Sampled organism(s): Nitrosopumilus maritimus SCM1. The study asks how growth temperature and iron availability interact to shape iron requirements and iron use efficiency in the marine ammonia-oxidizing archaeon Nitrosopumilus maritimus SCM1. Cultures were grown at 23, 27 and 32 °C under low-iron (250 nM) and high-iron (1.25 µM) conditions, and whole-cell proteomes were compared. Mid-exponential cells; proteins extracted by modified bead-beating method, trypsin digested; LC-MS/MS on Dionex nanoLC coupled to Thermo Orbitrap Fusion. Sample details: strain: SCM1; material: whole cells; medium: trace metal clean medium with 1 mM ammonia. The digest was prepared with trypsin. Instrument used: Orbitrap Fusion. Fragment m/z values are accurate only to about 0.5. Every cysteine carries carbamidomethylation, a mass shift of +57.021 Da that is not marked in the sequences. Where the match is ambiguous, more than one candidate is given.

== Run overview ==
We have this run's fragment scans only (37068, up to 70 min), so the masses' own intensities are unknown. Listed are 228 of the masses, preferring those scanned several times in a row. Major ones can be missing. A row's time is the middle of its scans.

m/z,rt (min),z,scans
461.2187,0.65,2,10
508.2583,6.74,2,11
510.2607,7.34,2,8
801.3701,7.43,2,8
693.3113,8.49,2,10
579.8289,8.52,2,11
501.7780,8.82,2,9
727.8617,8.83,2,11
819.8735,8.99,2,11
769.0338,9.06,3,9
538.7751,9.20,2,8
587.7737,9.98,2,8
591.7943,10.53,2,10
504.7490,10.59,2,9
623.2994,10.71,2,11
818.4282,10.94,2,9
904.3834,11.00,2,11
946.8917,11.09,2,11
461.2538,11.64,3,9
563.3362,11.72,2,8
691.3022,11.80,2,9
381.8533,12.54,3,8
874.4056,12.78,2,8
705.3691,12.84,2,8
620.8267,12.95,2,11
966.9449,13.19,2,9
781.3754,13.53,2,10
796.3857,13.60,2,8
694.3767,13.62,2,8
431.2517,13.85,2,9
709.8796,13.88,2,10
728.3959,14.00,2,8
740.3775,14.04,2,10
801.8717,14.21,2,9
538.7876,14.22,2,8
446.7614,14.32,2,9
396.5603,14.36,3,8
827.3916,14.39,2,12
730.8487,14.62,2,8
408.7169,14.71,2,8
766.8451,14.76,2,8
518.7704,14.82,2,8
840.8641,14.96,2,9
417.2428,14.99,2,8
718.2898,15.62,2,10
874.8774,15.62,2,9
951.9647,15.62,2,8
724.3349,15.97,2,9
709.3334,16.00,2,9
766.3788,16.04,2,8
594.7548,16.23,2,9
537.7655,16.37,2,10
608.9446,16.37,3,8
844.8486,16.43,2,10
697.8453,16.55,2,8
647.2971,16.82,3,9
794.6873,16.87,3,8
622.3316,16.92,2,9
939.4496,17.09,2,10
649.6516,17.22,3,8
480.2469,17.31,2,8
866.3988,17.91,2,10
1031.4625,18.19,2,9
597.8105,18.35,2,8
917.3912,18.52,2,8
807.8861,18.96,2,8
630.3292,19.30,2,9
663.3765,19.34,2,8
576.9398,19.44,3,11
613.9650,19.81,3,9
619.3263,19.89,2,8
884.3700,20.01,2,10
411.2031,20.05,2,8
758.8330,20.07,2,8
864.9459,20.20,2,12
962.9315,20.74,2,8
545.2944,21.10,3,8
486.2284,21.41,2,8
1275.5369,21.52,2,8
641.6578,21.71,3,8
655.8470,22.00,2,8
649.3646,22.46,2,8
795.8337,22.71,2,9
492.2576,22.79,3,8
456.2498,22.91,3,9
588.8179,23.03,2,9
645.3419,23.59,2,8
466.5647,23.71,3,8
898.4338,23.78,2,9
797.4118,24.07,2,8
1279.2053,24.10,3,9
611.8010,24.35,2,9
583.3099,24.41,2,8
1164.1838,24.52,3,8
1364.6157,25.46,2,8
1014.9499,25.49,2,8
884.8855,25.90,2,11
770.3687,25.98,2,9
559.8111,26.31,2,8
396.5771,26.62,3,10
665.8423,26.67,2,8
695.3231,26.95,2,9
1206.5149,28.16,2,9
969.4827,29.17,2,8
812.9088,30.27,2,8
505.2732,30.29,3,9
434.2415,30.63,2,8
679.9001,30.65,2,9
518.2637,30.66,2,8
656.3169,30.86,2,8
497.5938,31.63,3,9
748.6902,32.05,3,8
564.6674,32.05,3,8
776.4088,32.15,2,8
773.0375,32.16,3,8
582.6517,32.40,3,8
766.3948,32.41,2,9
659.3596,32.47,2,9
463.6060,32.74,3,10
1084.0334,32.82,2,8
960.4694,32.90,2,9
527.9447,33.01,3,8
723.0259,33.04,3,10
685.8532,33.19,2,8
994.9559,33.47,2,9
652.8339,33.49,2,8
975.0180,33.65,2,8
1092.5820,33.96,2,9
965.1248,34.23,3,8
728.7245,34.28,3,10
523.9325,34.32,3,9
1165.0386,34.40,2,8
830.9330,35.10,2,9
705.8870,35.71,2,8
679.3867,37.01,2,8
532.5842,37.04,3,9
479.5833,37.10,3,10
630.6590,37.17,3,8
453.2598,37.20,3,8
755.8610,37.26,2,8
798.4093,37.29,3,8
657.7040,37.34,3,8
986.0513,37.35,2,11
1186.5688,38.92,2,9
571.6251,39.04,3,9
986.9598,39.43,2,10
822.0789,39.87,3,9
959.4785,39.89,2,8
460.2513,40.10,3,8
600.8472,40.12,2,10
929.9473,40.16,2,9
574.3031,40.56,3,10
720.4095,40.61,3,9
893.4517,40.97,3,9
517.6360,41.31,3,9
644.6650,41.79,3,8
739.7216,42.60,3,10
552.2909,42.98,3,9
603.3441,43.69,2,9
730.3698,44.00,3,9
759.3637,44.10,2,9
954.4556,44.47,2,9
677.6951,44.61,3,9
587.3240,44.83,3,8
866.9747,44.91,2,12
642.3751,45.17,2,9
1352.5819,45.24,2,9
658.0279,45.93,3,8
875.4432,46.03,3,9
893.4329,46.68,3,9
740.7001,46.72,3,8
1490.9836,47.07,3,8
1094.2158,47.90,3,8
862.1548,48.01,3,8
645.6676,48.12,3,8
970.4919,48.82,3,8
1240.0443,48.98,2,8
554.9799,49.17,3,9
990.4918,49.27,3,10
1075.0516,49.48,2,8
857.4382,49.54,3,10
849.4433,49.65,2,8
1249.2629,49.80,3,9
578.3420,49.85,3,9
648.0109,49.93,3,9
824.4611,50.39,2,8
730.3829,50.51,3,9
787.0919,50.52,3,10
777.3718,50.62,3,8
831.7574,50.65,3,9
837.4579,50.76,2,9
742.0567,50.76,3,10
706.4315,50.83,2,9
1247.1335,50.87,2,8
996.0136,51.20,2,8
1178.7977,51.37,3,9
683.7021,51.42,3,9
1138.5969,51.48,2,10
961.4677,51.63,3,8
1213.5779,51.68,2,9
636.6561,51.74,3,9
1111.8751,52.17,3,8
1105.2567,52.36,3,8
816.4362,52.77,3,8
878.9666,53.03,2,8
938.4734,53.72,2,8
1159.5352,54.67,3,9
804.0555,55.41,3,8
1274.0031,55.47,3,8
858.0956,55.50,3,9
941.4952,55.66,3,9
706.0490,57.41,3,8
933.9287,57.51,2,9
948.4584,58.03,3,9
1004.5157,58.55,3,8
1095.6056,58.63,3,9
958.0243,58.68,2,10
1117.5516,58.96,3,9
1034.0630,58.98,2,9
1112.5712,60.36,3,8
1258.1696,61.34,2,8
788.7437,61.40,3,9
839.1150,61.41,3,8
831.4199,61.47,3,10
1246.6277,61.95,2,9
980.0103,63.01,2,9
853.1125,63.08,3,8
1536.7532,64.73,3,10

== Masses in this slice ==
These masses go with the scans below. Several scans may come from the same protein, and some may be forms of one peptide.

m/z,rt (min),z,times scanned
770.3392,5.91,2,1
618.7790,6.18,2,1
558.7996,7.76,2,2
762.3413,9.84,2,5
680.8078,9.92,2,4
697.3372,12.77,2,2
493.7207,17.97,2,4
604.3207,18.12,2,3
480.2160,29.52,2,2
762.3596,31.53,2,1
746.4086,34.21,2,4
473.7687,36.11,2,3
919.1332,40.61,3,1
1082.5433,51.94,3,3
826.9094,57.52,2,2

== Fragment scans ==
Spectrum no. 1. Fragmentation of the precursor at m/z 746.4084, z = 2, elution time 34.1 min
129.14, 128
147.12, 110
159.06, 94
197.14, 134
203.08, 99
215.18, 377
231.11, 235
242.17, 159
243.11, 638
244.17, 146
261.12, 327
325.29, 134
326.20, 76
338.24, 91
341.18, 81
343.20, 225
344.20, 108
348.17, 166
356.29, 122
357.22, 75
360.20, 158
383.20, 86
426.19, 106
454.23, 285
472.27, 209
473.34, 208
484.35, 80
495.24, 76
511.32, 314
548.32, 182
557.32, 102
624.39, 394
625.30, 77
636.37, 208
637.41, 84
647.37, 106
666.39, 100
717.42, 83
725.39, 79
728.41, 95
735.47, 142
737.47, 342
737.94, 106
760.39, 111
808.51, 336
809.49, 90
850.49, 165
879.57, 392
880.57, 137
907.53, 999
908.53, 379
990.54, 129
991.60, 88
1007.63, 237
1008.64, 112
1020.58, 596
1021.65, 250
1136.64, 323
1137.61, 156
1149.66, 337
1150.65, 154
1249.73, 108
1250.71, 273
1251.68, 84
Peptide call: AGLTEIGDVYLVNK
Estimated probability: 99%
Also possible: none
Protein: LAO/AO transport system ATPase (Nmar_0955, A9A2E0)
Peak labels:
* 129.14 = b_2 or y_1-H2O
* 147.12 = y_1
* 242.17 = b_3
* 243.11 = y_2-H2O
* 261.12 = y_2
* 325.29 = b_4-H2O
* 343.20 = b_4
* 360.20 = y_3
* 454.23 = b_5-H2O
* 472.27 = b_5
* 473.34 = y_4
* 557.32 = a_6
* 624.39 = b_7-H2O
* 625.30 = b_7-H2O isotope
* 636.37 = y_5
* 637.41 = y_5 isotope
* 717.42 = y_6-H2O
* 735.47 = y_6
* 737.47 = precursor-H2O++
* 850.49 = y_7
* 907.53 = y_8
* 908.53 = y_8 isotope
* 1020.58 = y_9
* 1021.65 = y_9 isotope
* 1149.66 = y_10
* 1150.65 = y_10 isotope
* 1250.71 = y_11
* 1251.68 = y_11 isotope

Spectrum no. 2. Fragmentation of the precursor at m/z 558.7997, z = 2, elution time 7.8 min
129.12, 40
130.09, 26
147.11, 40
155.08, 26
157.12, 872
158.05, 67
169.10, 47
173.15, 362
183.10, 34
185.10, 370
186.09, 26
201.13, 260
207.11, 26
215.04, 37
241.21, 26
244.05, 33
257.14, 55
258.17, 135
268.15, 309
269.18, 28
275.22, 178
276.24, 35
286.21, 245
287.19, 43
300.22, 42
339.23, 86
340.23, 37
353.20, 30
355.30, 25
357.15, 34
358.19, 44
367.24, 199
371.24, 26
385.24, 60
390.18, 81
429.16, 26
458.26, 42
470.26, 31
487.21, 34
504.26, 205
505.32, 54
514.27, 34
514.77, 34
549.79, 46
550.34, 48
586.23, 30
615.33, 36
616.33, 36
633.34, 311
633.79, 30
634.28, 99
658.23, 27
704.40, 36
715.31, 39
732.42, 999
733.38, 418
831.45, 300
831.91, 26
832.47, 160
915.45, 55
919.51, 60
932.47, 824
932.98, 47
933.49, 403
Peptide call: AITVVENDQK
Estimated probability: 99%
Also possible: none
Protein: LAO/AO transport system ATPase (Nmar_0955, A9A2E0)
Peak labels:
* 129.12 = y_1-H2O
* 147.11 = y_1
* 157.12 = a_2
* 185.10 = b_2
* 257.14 = y_2-H2O
* 258.17 = a_3 or y_2-NH3
* 268.15 = b_3-H2O
* 275.22 = y_2
* 286.21 = b_3
* 367.24 = b_4-H2O
* 385.24 = b_4
* 390.18 = y_3
* 487.21 = y_4-NH3
* 504.26 = y_4
* 505.32 = y_4 isotope
* 615.33 = y_5-H2O
* 616.33 = y_5-NH3
* 633.34 = y_5
* 715.31 = y_6-NH3
* 732.42 = y_6
* 733.38 = y_6 isotope
* 831.45 = y_7
* 915.45 = y_8-NH3
* 932.47 = y_8

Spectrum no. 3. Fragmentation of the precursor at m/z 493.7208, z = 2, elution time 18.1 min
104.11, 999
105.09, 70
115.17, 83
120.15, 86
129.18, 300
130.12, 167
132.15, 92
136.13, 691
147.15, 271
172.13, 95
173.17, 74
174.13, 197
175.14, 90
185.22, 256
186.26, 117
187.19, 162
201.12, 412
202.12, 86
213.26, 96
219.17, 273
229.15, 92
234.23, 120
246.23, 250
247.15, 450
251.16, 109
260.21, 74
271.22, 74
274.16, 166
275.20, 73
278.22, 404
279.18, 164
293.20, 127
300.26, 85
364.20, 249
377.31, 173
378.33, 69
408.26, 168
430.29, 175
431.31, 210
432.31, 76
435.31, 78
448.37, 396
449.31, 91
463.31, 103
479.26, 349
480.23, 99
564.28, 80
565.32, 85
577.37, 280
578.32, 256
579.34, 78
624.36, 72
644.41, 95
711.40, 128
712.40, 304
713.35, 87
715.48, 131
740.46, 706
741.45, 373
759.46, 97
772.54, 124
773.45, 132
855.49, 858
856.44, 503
Peptide call: MDYEAVMK
Estimated probability: 99%
Also possible: none
Protein: glycine--tRNA ligase (Nmar_0063, A9A554)
Peak labels:
* 129.18 = y_1-H2O
* 136.13 = imm Y
* 147.15 = y_1
* 219.17 = a_2
* 229.15 = b_2-H2O
* 247.15 = b_2
* 260.21 = y_2-H2O
* 278.22 = y_2
* 377.31 = y_3
* 431.31 = y_4-NH3
* 432.31 = y_4-NH3 isotope
* 448.37 = y_4
* 449.31 = y_4 isotope
* 577.37 = y_5
* 740.46 = y_6
* 741.45 = y_6 isotope
* 855.49 = y_7
* 856.44 = y_7 isotope

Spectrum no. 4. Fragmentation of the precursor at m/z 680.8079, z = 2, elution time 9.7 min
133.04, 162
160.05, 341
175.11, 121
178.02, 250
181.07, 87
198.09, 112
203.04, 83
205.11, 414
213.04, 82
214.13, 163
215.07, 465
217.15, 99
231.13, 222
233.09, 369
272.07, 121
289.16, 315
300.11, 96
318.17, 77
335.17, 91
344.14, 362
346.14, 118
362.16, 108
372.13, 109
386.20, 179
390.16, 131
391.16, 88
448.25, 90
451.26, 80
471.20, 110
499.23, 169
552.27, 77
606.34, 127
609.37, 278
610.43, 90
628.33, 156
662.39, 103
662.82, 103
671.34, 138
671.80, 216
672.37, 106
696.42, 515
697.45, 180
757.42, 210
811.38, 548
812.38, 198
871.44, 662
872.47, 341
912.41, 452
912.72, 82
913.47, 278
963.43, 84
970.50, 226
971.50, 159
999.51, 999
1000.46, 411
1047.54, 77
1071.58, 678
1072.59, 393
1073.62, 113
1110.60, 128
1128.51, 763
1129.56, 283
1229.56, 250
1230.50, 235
Peptide call: MTESTDSGTYIR
Estimated probability: 99%
Also possible: none
Protein: LAO/AO transport system ATPase (Nmar_0955, A9A2E0)
Peak labels:
* 175.11 = y_1
* 205.11 = a_2
* 215.07 = b_2-H2O
* 233.09 = b_2
* 344.14 = b_3-H2O
* 362.16 = b_3
* 451.26 = y_3
* 552.27 = y_4
* 609.37 = y_5
* 610.43 = y_5 isotope
* 671.80 = precursor-H2O++
* 696.42 = y_6
* 697.45 = y_6 isotope
* 811.38 = y_7
* 812.38 = y_7 isotope
* 912.41 = y_8
* 999.51 = y_9
* 1000.46 = y_9 isotope
* 1128.51 = y_10
* 1129.56 = y_10 isotope
* 1229.56 = y_11
* 1230.50 = y_11 isotope

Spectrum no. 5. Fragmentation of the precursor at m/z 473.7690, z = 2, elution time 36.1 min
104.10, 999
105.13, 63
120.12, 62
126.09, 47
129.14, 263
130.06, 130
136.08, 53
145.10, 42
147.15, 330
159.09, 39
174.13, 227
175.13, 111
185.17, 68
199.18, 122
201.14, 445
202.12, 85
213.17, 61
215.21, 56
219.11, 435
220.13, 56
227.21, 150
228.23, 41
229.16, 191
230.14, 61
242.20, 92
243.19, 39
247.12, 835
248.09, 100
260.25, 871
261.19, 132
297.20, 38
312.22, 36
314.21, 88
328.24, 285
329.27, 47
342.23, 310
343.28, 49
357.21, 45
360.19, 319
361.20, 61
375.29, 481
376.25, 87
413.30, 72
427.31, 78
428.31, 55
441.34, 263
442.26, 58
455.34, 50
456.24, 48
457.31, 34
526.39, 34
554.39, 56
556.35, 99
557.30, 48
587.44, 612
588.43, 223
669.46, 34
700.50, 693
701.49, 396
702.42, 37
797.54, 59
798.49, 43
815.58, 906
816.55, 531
Peptide call: MDLLVDLK
Estimated probability: 99%
Also possible: none
Protein: LAO/AO transport system ATPase (Nmar_0955, A9A2E0)
Peak labels:
* 129.14 = y_1-H2O
* 147.15 = y_1
* 219.11 = a_2
* 229.16 = b_2-H2O
* 242.20 = y_2-H2O
* 247.12 = b_2
* 260.25 = y_2
* 342.23 = b_3-H2O
* 357.21 = y_3-H2O
* 360.19 = b_3
* 361.20 = b_3 isotope
* 375.29 = y_3
* 376.25 = y_3 isotope
* 455.34 = b_4-H2O
* 554.39 = b_5-H2O
* 587.44 = y_5
* 588.43 = y_5 isotope
* 669.46 = b_6-H2O
* 700.50 = y_6
* 701.49 = y_6 isotope
* 797.54 = y_7-H2O
* 815.58 = y_7
* 816.55 = y_7 isotope

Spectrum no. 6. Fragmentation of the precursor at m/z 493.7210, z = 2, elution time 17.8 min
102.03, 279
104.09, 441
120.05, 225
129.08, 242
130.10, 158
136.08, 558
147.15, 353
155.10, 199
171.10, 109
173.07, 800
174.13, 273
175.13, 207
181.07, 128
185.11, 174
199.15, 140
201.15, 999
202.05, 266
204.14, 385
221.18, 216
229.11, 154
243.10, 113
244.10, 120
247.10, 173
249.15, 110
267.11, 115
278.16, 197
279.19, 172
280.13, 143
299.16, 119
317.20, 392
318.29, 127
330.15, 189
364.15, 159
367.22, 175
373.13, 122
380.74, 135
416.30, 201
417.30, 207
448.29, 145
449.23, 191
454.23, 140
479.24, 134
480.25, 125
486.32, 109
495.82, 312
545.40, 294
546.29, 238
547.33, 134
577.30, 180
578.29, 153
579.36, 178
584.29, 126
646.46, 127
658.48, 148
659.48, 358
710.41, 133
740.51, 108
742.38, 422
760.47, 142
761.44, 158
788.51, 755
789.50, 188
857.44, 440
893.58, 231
The same precursor as scan 3 and at about the same time. The peaks in common include that scan's b_2, y_1, y_2, y_4, y_5 and y_6.
Peptide call: MDYEAVMK
Estimated probability: 90%
Also possible: none
Protein: glycine--tRNA ligase (Nmar_0063, A9A554)
Peak labels:
* 129.08 = y_1-H2O
* 136.08 = imm Y
* 147.15 = y_1
* 229.11 = b_2-H2O
* 247.10 = b_2
* 278.16 = y_2
* 448.29 = y_4
* 577.30 = y_5
* 740.51 = y_6

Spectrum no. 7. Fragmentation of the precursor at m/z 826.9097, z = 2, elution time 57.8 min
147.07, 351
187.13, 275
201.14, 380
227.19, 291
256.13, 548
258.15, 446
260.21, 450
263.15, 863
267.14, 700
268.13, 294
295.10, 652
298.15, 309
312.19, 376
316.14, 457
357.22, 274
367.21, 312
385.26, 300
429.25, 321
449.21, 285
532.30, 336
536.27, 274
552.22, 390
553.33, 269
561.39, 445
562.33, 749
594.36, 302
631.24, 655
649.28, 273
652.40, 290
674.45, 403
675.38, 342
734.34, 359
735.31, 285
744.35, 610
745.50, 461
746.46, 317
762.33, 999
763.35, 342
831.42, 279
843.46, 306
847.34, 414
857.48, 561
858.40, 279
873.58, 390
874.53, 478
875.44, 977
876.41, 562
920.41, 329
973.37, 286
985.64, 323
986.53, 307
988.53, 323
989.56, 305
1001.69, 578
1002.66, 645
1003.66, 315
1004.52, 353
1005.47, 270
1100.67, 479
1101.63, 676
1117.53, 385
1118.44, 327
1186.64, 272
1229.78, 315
Peptide call: ISDMDSILLESVSFP
Estimated probability: 99%
Also possible: none
Protein: glycine--tRNA ligase (Nmar_0063, A9A554)
Peak labels:
* 201.14 = b_2
* 263.15 = y_2
* 298.15 = b_3-H2O
* 316.14 = b_3
* 449.21 = y_4
* 536.27 = y_5
* 562.33 = b_5
* 631.24 = b_6-H2O
* 649.28 = b_6
* 744.35 = b_7-H2O
* 762.33 = b_7
* 763.35 = b_7 isotope
* 875.44 = b_8
* 876.41 = b_8 isotope
* 988.53 = b_9
* 1004.52 = y_9
* 1005.47 = y_9 isotope
* 1117.53 = b_10
* 1118.44 = b_10 isotope
* 1186.64 = b_11-H2O

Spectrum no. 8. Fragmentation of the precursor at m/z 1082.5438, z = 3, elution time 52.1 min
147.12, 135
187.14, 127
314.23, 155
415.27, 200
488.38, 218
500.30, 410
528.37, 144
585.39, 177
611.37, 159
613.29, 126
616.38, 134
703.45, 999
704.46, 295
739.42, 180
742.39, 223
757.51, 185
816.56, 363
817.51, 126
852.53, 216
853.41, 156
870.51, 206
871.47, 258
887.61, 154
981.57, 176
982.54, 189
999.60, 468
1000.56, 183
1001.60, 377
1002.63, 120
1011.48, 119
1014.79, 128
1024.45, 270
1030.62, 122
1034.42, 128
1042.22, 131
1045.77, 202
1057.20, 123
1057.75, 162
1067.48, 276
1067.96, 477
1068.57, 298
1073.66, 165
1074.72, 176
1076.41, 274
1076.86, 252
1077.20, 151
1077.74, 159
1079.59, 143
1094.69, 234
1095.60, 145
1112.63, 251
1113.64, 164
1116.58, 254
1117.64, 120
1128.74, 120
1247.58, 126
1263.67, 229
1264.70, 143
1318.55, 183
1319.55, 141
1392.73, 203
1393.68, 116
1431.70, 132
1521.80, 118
Peptide call: TIAELTQIEIPESADLEEFDNAISQNNIK
Estimated probability: 99%
Also possible: none
Protein: glycine--tRNA ligase (Nmar_0063, A9A554)
Peak labels:
* 147.12 = y_1
* 187.14 = a_2
* 415.27 = b_4
* 488.38 = y_4
* 500.30 = b_9++ or a_5
* 528.37 = b_5
* 611.37 = b_6-H2O
* 616.38 = y_5
* 703.45 = y_6
* 704.46 = y_6 isotope
* 739.42 = b_7-H2O
* 757.51 = b_7
* 816.56 = y_7
* 817.51 = y_7 isotope
* 852.53 = b_8-H2O
* 870.51 = b_8
* 887.61 = y_8
* 981.57 = b_9-H2O
* 982.54 = b_9-NH3
* 999.60 = b_9
* 1000.56 = b_9 isotope
* 1001.60 = y_9
* 1002.63 = y_9 isotope
* 1067.96 = y_19++
* 1076.86 = precursor-H2O+++
* 1094.69 = b_10-H2O
* 1112.63 = b_10
* 1113.64 = b_10 isotope
* 1116.58 = y_10
* 1117.64 = y_10 isotope
* 1263.67 = y_11
* 1264.70 = y_11 isotope
* 1392.73 = y_12
* 1393.68 = y_12 isotope
* 1521.80 = y_13

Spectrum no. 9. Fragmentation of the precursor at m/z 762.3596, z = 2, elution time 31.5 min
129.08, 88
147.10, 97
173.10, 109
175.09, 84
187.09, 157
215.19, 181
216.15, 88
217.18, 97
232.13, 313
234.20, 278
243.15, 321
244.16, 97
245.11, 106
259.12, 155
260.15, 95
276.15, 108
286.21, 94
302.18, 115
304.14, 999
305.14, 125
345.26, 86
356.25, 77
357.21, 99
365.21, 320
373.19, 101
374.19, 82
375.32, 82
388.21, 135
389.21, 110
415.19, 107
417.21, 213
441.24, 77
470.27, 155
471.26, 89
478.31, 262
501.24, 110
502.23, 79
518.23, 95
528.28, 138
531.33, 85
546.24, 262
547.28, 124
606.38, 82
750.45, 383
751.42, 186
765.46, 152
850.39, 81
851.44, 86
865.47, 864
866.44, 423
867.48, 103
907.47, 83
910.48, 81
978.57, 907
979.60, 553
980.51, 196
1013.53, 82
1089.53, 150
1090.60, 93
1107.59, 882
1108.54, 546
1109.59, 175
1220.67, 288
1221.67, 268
Peptide call: DGMLEIDGSQIMSK
Estimated probability: 99%
Also possible: none
Protein: glycine--tRNA ligase (Nmar_0063, A9A554)
Peak labels:
* 129.08 = y_1-H2O
* 147.10 = y_1
* 173.10 = b_2
* 217.18 = y_2-NH3
* 234.20 = y_2
* 276.15 = a_3
* 286.21 = b_3-H2O
* 304.14 = b_3
* 365.21 = y_3
* 417.21 = b_4
* 478.31 = y_4
* 518.23 = a_5
* 528.28 = b_5-H2O
* 546.24 = b_5
* 547.28 = b_5 isotope
* 606.38 = y_5
* 750.45 = y_7
* 751.42 = y_7 isotope
* 865.47 = y_8
* 866.44 = y_8 isotope
* 978.57 = y_9
* 979.60 = y_9 isotope
* 1089.53 = y_10-H2O
* 1107.59 = y_10
* 1108.54 = y_10 isotope
* 1220.67 = y_11
* 1221.67 = y_11 isotope

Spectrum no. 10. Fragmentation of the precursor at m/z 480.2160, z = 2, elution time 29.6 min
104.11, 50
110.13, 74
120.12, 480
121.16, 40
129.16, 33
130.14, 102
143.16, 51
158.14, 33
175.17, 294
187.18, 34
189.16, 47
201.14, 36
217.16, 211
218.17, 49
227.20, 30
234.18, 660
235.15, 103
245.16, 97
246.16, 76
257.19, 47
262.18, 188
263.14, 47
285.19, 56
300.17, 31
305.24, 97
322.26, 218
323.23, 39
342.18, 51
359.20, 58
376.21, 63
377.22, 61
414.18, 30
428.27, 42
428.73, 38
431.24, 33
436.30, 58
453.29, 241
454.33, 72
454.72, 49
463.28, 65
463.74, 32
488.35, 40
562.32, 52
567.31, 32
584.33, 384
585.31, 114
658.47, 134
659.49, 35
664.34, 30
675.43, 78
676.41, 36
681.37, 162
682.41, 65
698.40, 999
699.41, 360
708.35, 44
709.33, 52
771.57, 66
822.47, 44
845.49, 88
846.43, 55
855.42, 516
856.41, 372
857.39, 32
Peptide call: NFNMMFR
Estimated probability: 99%
Also possible: none
Protein: glycine--tRNA ligase (Nmar_0063, A9A554)
Peak labels:
* 104.11 = imm M
* 120.12 = imm F
* 158.14 = y_1-NH3
* 175.17 = y_1
* 234.18 = a_2
* 245.16 = b_2-NH3
* 262.18 = b_2
* 305.24 = y_2-NH3
* 322.26 = y_2
* 359.20 = b_3-NH3
* 376.21 = b_3
* 436.30 = y_3-NH3
* 453.29 = y_3
* 454.33 = y_3 isotope
* 567.31 = y_4-NH3
* 584.33 = y_4
* 585.31 = y_4 isotope
* 681.37 = y_5-NH3
* 682.41 = y_5-NH3 isotope
* 698.40 = y_5
* 699.41 = y_5 isotope
* 845.49 = y_6
* 846.43 = y_6 isotope

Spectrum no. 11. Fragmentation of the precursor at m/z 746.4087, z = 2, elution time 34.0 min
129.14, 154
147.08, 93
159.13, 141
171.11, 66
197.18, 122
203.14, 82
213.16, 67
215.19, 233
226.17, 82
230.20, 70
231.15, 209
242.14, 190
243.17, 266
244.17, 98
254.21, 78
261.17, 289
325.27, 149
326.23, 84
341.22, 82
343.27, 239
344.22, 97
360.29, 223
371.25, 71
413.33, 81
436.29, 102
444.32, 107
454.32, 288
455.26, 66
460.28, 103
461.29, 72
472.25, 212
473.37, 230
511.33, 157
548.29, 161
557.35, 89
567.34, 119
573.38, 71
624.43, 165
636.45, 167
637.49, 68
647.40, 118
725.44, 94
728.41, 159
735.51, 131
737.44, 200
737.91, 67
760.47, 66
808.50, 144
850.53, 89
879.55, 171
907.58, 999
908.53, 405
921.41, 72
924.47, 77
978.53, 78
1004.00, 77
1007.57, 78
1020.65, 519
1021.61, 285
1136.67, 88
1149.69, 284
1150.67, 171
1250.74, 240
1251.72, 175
The same precursor as scan 1 and at about the same time. The peaks in common include that scan's y_4, y_5, y_6, y_7, y_8, y_9, y_10 and y_11.
Peptide call: AGLTEIGDVYLVNK
Estimated probability: 99%
Also possible: none
Protein: LAO/AO transport system ATPase (Nmar_0955, A9A2E0)
Peak labels:
* 129.14 = b_2
* 147.08 = y_1
* 242.14 = b_3
* 243.17 = y_2-H2O
* 261.17 = y_2
* 325.27 = b_4-H2O
* 343.27 = b_4
* 360.29 = y_3
* 444.32 = a_5
* 454.32 = b_5-H2O
* 455.26 = b_5-H2O isotope
* 472.25 = b_5
* 473.37 = y_4
* 557.35 = a_6
* 567.34 = b_6-H2O
* 624.43 = b_7-H2O
* 636.45 = y_5
* 637.49 = y_5 isotope
* 735.51 = y_6
* 737.44 = precursor-H2O++
* 850.53 = y_7
* 907.58 = y_8
* 908.53 = y_8 isotope
* 1020.65 = y_9
* 1021.61 = y_9 isotope
* 1149.69 = y_10
* 1150.67 = y_10 isotope
* 1250.74 = y_11
* 1251.72 = y_11 isotope

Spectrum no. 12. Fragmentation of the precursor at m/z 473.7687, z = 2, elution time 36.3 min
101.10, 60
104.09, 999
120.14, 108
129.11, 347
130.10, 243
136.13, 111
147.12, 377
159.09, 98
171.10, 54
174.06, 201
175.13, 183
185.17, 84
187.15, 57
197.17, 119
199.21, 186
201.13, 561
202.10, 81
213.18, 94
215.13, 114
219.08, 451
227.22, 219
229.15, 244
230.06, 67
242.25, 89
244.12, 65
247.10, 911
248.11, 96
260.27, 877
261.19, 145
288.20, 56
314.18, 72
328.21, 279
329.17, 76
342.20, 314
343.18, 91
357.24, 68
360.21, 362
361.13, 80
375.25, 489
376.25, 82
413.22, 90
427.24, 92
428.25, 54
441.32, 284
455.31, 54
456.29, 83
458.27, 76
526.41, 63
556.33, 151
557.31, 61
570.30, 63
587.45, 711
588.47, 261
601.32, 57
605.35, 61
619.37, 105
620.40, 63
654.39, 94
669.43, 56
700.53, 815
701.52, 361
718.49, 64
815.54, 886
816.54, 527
Same precursor as scan 5 and at about the same time. Recurring here: scan 5's b_2, b_3, y_1, y_2, y_3, y_5, y_6 and y_7.
Peptide call: MDLLVDLK
Estimated probability: 99%
Also possible: none
Protein: LAO/AO transport system ATPase (Nmar_0955, A9A2E0)
Peak labels:
* 129.11 = y_1-H2O
* 147.12 = y_1
* 219.08 = a_2
* 229.15 = b_2-H2O
* 242.25 = y_2-H2O
* 247.10 = b_2
* 260.27 = y_2
* 342.20 = b_3-H2O
* 357.24 = y_3-H2O
* 360.21 = b_3
* 361.13 = b_3 isotope
* 375.25 = y_3
* 376.25 = y_3 isotope
* 455.31 = b_4-H2O
* 570.30 = y_5-NH3
* 587.45 = y_5
* 588.47 = y_5 isotope
* 669.43 = b_6-H2O
* 700.53 = y_6
* 701.52 = y_6 isotope
* 815.54 = y_7
* 816.54 = y_7 isotope

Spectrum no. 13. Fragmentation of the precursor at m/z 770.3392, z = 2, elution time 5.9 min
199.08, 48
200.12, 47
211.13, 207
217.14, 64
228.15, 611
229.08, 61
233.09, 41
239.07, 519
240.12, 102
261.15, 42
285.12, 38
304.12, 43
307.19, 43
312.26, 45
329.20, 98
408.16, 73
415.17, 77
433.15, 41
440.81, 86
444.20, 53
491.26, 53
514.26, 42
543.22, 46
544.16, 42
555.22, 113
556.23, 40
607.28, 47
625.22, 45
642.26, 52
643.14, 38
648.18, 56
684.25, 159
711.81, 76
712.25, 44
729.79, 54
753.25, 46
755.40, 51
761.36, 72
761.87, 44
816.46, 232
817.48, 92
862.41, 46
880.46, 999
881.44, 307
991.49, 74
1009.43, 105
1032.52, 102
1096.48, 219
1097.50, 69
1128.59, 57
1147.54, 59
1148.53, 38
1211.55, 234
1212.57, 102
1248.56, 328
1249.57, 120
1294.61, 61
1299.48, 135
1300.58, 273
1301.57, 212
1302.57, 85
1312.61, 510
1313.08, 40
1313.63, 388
Peptide call: VQTDSEPVEM(+15.99)TCK
Estimated probability: 99%
Also possible: none
Protein: glycine--tRNA ligase (Nmar_0063, A9A554)
Peak labels:
* 211.13 = b_2-NH3
* 228.15 = b_2
* 307.19 = y_2
* 312.26 = b_3-NH3
* 329.20 = b_3
* 408.16 = y_3
* 440.81 = y_7++
* 444.20 = b_4
* 514.26 = b_5-NH3
* 555.22 = y_4
* 556.23 = y_4 isotope
* 642.26 = b_6-H2O
* 684.25 = y_5
* 761.36 = precursor-H2O++
* 862.41 = y_7-H2O
* 880.46 = y_7
* 881.44 = y_7 isotope
* 991.49 = y_8-H2O
* 1009.43 = y_8
* 1096.48 = y_9
* 1097.50 = y_9 isotope
* 1211.55 = y_10
* 1212.57 = y_10 isotope
* 1294.61 = y_11-H2O
* 1312.61 = y_11

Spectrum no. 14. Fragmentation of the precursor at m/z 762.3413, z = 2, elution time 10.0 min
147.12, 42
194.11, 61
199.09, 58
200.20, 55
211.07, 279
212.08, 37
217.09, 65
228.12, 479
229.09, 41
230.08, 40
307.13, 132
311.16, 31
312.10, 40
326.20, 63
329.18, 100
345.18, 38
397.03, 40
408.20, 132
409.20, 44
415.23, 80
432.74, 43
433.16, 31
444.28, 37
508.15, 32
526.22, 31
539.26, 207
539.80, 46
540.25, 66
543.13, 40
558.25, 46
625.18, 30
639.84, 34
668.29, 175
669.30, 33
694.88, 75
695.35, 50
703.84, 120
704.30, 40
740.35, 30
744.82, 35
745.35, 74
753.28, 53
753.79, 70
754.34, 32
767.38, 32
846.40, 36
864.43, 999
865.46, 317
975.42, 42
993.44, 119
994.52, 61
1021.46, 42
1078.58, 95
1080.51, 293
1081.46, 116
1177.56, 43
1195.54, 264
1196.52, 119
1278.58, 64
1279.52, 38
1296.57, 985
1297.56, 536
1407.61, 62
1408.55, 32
Relative to scan 13, the neutral mass is about 16.00 Da lighter. The peaks in common include that scan's b_2, b_3, b_4, y_2 and y_3. Moved by the same mass, divided by the ion's charge: scan 13's y_4 to 539.26, y_5 to 668.29, y_7 to 864.43, y_7++ to 432.74, y_8 to 993.44.
Peptide call: VQTDSEPVEMTCK
Estimated probability: 99%
Also possible: none
Protein: glycine--tRNA ligase (Nmar_0063, A9A554)
Peak labels:
* 147.12 = y_1
* 211.07 = b_2-NH3
* 228.12 = b_2
* 307.13 = y_2
* 311.16 = b_3-H2O
* 312.10 = b_3-NH3
* 329.18 = b_3
* 408.20 = y_3
* 409.20 = y_3 isotope
* 432.74 = y_7++
* 444.28 = b_4
* 539.26 = y_4
* 668.29 = y_5
* 669.30 = y_5 isotope
* 703.84 = y_12-H2O++
* 740.35 = b_7-NH3
* 767.38 = y_6
* 846.40 = y_7-H2O
* 864.43 = y_7
* 865.46 = y_7 isotope
* 975.42 = y_8-H2O
* 993.44 = y_8
* 994.52 = y_8 isotope
* 1080.51 = y_9
* 1081.46 = y_9 isotope
* 1177.56 = y_10-H2O
* 1195.54 = y_10
* 1196.52 = y_10 isotope
* 1278.58 = y_11-H2O
* 1296.57 = y_11
* 1297.56 = y_11 isotope
* 1407.61 = y_12-NH3
* 1408.55 = y_12-NH3 isotope

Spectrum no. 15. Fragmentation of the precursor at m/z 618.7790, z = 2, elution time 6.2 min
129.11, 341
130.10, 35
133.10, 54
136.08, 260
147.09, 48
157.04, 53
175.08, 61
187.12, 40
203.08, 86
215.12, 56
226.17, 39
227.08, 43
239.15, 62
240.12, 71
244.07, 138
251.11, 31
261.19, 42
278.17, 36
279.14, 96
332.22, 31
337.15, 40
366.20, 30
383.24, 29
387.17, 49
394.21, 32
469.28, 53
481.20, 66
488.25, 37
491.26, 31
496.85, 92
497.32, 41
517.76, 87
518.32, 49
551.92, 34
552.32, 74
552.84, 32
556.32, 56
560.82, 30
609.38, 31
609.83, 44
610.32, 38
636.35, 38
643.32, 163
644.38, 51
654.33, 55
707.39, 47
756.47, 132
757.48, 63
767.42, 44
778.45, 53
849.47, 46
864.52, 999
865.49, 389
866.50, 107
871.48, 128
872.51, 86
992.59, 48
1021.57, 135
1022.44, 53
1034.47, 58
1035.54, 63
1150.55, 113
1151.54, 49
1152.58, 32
Peptide call: SDYDLSSHANK
Estimated probability: 99%
Also possible: none
Protein: glycine--tRNA ligase (Nmar_0063, A9A554)
Peak labels:
* 129.11 = y_1-H2O
* 136.08 = imm Y
* 147.09 = y_1
* 175.08 = a_2
* 203.08 = b_2
* 244.07 = y_2-NH3
* 261.19 = y_2
* 279.14 = y_5++
* 332.22 = y_3
* 366.20 = b_3
* 469.28 = y_4
* 481.20 = b_4
* 517.76 = y_9++
* 556.32 = y_5
* 609.83 = precursor-H2O++
* 643.32 = y_6
* 644.38 = y_6 isotope
* 756.47 = y_7
* 757.48 = y_7 isotope
* 871.48 = y_8
* 872.51 = y_8 isotope
* 1034.47 = y_9

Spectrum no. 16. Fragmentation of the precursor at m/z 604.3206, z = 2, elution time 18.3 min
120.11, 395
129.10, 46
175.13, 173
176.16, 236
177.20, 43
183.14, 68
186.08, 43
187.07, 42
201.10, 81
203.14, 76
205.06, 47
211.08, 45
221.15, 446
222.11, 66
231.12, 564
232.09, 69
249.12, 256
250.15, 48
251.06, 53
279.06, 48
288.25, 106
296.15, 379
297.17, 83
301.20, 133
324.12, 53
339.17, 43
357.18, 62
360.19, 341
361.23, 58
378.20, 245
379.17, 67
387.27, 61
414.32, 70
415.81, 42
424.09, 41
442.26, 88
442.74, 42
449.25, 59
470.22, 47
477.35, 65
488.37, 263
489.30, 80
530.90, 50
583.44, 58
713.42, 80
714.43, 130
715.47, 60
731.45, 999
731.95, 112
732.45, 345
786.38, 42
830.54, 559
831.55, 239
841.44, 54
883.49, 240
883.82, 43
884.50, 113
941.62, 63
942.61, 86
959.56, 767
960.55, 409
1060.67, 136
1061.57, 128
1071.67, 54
Peptide call: FTEVQDTVIR
Estimated probability: 99%
Also possible: none
Protein: glycine--tRNA ligase (Nmar_0063, A9A554)
Peak labels:
* 175.13 = y_1
* 221.15 = a_2
* 231.12 = b_2-H2O
* 249.12 = b_2
* 288.25 = y_2
* 360.19 = b_3-H2O
* 378.20 = b_3
* 379.17 = b_3 isotope
* 387.27 = y_3
* 415.81 = y_7++
* 449.25 = a_4
* 477.35 = b_4
* 488.37 = y_4
* 489.30 = y_4 isotope
* 530.90 = y_9++
* 713.42 = y_6-H2O
* 714.43 = y_6-NH3
* 715.47 = y_6-NH3 isotope
* 731.45 = y_6
* 830.54 = y_7
* 831.55 = y_7 isotope
* 941.62 = y_8-H2O
* 942.61 = y_8-NH3
* 959.56 = y_8
* 960.55 = y_8 isotope
* 1060.67 = y_9

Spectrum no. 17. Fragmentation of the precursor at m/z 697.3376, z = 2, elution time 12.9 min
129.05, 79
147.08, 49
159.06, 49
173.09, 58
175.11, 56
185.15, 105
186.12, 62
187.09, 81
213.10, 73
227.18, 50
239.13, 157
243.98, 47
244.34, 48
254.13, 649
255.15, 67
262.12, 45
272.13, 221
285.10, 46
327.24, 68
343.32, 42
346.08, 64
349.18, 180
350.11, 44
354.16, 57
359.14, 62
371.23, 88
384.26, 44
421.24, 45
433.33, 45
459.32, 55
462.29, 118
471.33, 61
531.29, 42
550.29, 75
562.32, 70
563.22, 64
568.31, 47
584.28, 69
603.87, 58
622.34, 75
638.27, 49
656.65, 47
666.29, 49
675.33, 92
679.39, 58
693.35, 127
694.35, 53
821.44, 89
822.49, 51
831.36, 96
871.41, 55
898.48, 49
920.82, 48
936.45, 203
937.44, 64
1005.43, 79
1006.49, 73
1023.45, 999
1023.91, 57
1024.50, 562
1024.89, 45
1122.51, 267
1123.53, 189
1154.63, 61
Peptide call: GTLVSDQACISDK
Estimated probability: 99%
Also possible: none
Protein: tRNA intron endonuclease (Nmar_0450, A9A5E7)
Peak labels:
* 129.05 = y_1-H2O
* 147.08 = y_1
* 159.06 = b_2
* 254.13 = b_3-H2O
* 262.12 = y_2
* 272.13 = b_3
* 343.32 = a_4
* 349.18 = y_3
* 350.11 = y_3 isotope
* 371.23 = b_4
* 462.29 = y_4
* 622.34 = y_5
* 675.33 = y_6-H2O
* 693.35 = y_6
* 694.35 = y_6 isotope
* 821.44 = y_7
* 822.49 = y_7 isotope
* 936.45 = y_8
* 937.44 = y_8 isotope
* 1005.43 = y_9-H2O
* 1023.45 = y_9
* 1122.51 = y_10
* 1123.53 = y_10 isotope

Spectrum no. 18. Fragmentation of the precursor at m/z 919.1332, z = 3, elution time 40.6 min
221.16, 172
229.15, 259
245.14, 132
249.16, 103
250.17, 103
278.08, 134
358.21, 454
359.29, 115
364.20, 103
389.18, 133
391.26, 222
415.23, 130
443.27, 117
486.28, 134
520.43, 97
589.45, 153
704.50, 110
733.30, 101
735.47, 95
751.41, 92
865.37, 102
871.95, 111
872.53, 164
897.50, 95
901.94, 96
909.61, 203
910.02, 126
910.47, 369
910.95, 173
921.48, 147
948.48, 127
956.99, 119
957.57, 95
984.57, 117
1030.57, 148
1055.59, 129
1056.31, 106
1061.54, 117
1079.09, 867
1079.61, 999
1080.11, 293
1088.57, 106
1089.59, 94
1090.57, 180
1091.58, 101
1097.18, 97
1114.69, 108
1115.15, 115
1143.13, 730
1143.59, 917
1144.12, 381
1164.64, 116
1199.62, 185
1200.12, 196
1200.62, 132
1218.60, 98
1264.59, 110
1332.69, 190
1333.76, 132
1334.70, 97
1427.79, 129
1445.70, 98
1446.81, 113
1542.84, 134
Peptide call: LDEIGAPFAVTVDHQTLEDDTVTIR
Estimated probability: 99%
Also possible: none
Protein: glycine--tRNA ligase (Nmar_0063, A9A554)
Peak labels:
* 229.15 = b_2
* 358.21 = b_3
* 359.29 = b_3 isotope
* 389.18 = y_3
* 443.27 = a_4
* 589.45 = y_5
* 704.50 = y_6
* 733.30 = b_14++
* 871.95 = y_15++
* 921.48 = y_16++
* 948.48 = y_8
* 956.99 = y_17++
* 1030.57 = y_18++
* 1061.54 = y_9
* 1079.09 = y_19++
* 1114.69 = b_11 or y_20++
* 1143.13 = y_21++
* 1199.62 = y_22++
* 1264.59 = y_23++
* 1427.79 = y_12
* 1542.84 = y_13

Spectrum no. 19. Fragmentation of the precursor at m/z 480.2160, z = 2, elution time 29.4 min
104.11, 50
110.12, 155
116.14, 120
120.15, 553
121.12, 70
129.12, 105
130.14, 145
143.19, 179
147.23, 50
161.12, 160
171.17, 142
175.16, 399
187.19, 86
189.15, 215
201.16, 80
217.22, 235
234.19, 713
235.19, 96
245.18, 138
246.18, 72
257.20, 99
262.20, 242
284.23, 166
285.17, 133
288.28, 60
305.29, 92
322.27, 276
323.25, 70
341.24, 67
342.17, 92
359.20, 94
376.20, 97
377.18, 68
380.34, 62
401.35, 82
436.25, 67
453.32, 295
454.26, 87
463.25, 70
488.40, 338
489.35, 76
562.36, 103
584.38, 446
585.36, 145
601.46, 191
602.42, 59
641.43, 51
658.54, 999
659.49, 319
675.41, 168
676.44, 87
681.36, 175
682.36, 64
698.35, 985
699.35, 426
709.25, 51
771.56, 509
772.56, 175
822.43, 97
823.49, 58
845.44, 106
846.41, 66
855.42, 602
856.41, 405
Same precursor as scan 10 and at about the same time. Recurring here: scan 10's b_2, b_3, y_1, y_2, y_3, y_4, y_5 and y_6.
Peptide call: NFNMMFR
Estimated probability: 99%
Also possible: none
Protein: glycine--tRNA ligase (Nmar_0063, A9A554)
Peak labels:
* 104.11 = imm M
* 120.15 = imm F
* 175.16 = y_1
* 234.19 = a_2
* 245.18 = b_2-NH3
* 262.20 = b_2
* 322.27 = y_2
* 359.20 = b_3-NH3
* 376.20 = b_3
* 436.25 = y_3-NH3
* 453.32 = y_3
* 454.26 = y_3 isotope
* 584.38 = y_4
* 585.36 = y_4 isotope
* 681.36 = y_5-NH3
* 682.36 = y_5-NH3 isotope
* 698.35 = y_5
* 699.35 = y_5 isotope
* 845.44 = y_6
* 846.41 = y_6 isotope

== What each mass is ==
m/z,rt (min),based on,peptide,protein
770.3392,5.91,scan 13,VQTDSEPVEM(+15.99)TCK,glycine--tRNA ligase (A9A554)
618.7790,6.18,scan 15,SDYDLSSHANK,glycine--tRNA ligase (A9A554)
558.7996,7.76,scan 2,AITVVENDQK,LAO/AO transport system ATPase (A9A2E0)
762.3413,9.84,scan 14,VQTDSEPVEMTCK,glycine--tRNA ligase (A9A554)
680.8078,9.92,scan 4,MTESTDSGTYIR,LAO/AO transport system ATPase (A9A2E0)
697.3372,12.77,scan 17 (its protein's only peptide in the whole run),GTLVSDQACISDK,tRNA intron endonuclease (A9A5E7) (rests on one peptide)
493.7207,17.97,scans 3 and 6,MDYEAVMK,glycine--tRNA ligase (A9A554)
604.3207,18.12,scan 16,FTEVQDTVIR,glycine--tRNA ligase (A9A554)
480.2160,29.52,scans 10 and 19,NFNMMFR,glycine--tRNA ligase (A9A554)
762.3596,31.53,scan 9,DGMLEIDGSQIMSK,glycine--tRNA ligase (A9A554)
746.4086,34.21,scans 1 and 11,AGLTEIGDVYLVNK,LAO/AO transport system ATPase (A9A2E0)
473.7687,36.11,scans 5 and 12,MDLLVDLK,LAO/AO transport system ATPase (A9A2E0)
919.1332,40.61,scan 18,LDEIGAPFAVTVDHQTLEDDTVTIR,glycine--tRNA ligase (A9A554)
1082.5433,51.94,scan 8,TIAELTQIEIPESADLEEFDNAISQNNIK,glycine--tRNA ligase (A9A554)
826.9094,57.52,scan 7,ISDMDSILLESVSFP,glycine--tRNA ligase (A9A554)

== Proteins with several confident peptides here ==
- Scans 1, 2, 4, 5, 11 and 12: 4 peptides of LAO/AO transport system ATPase (Nmar_0955, A9A2E0). These scans cover residues 1-8, 18-27, 97-108 and 176-189 of its 305 residues.
- Scans 3, 6, 7, 8, 9, 10, 13, 14, 15, 16, 18 and 19: 9 peptides of glycine--tRNA ligase (Nmar_0063, A9A554). These scans cover residues 1-8, 56-69, 100-128, 141-147, 229-251, 323-333, 435-459 and 471-485 of its 485 residues.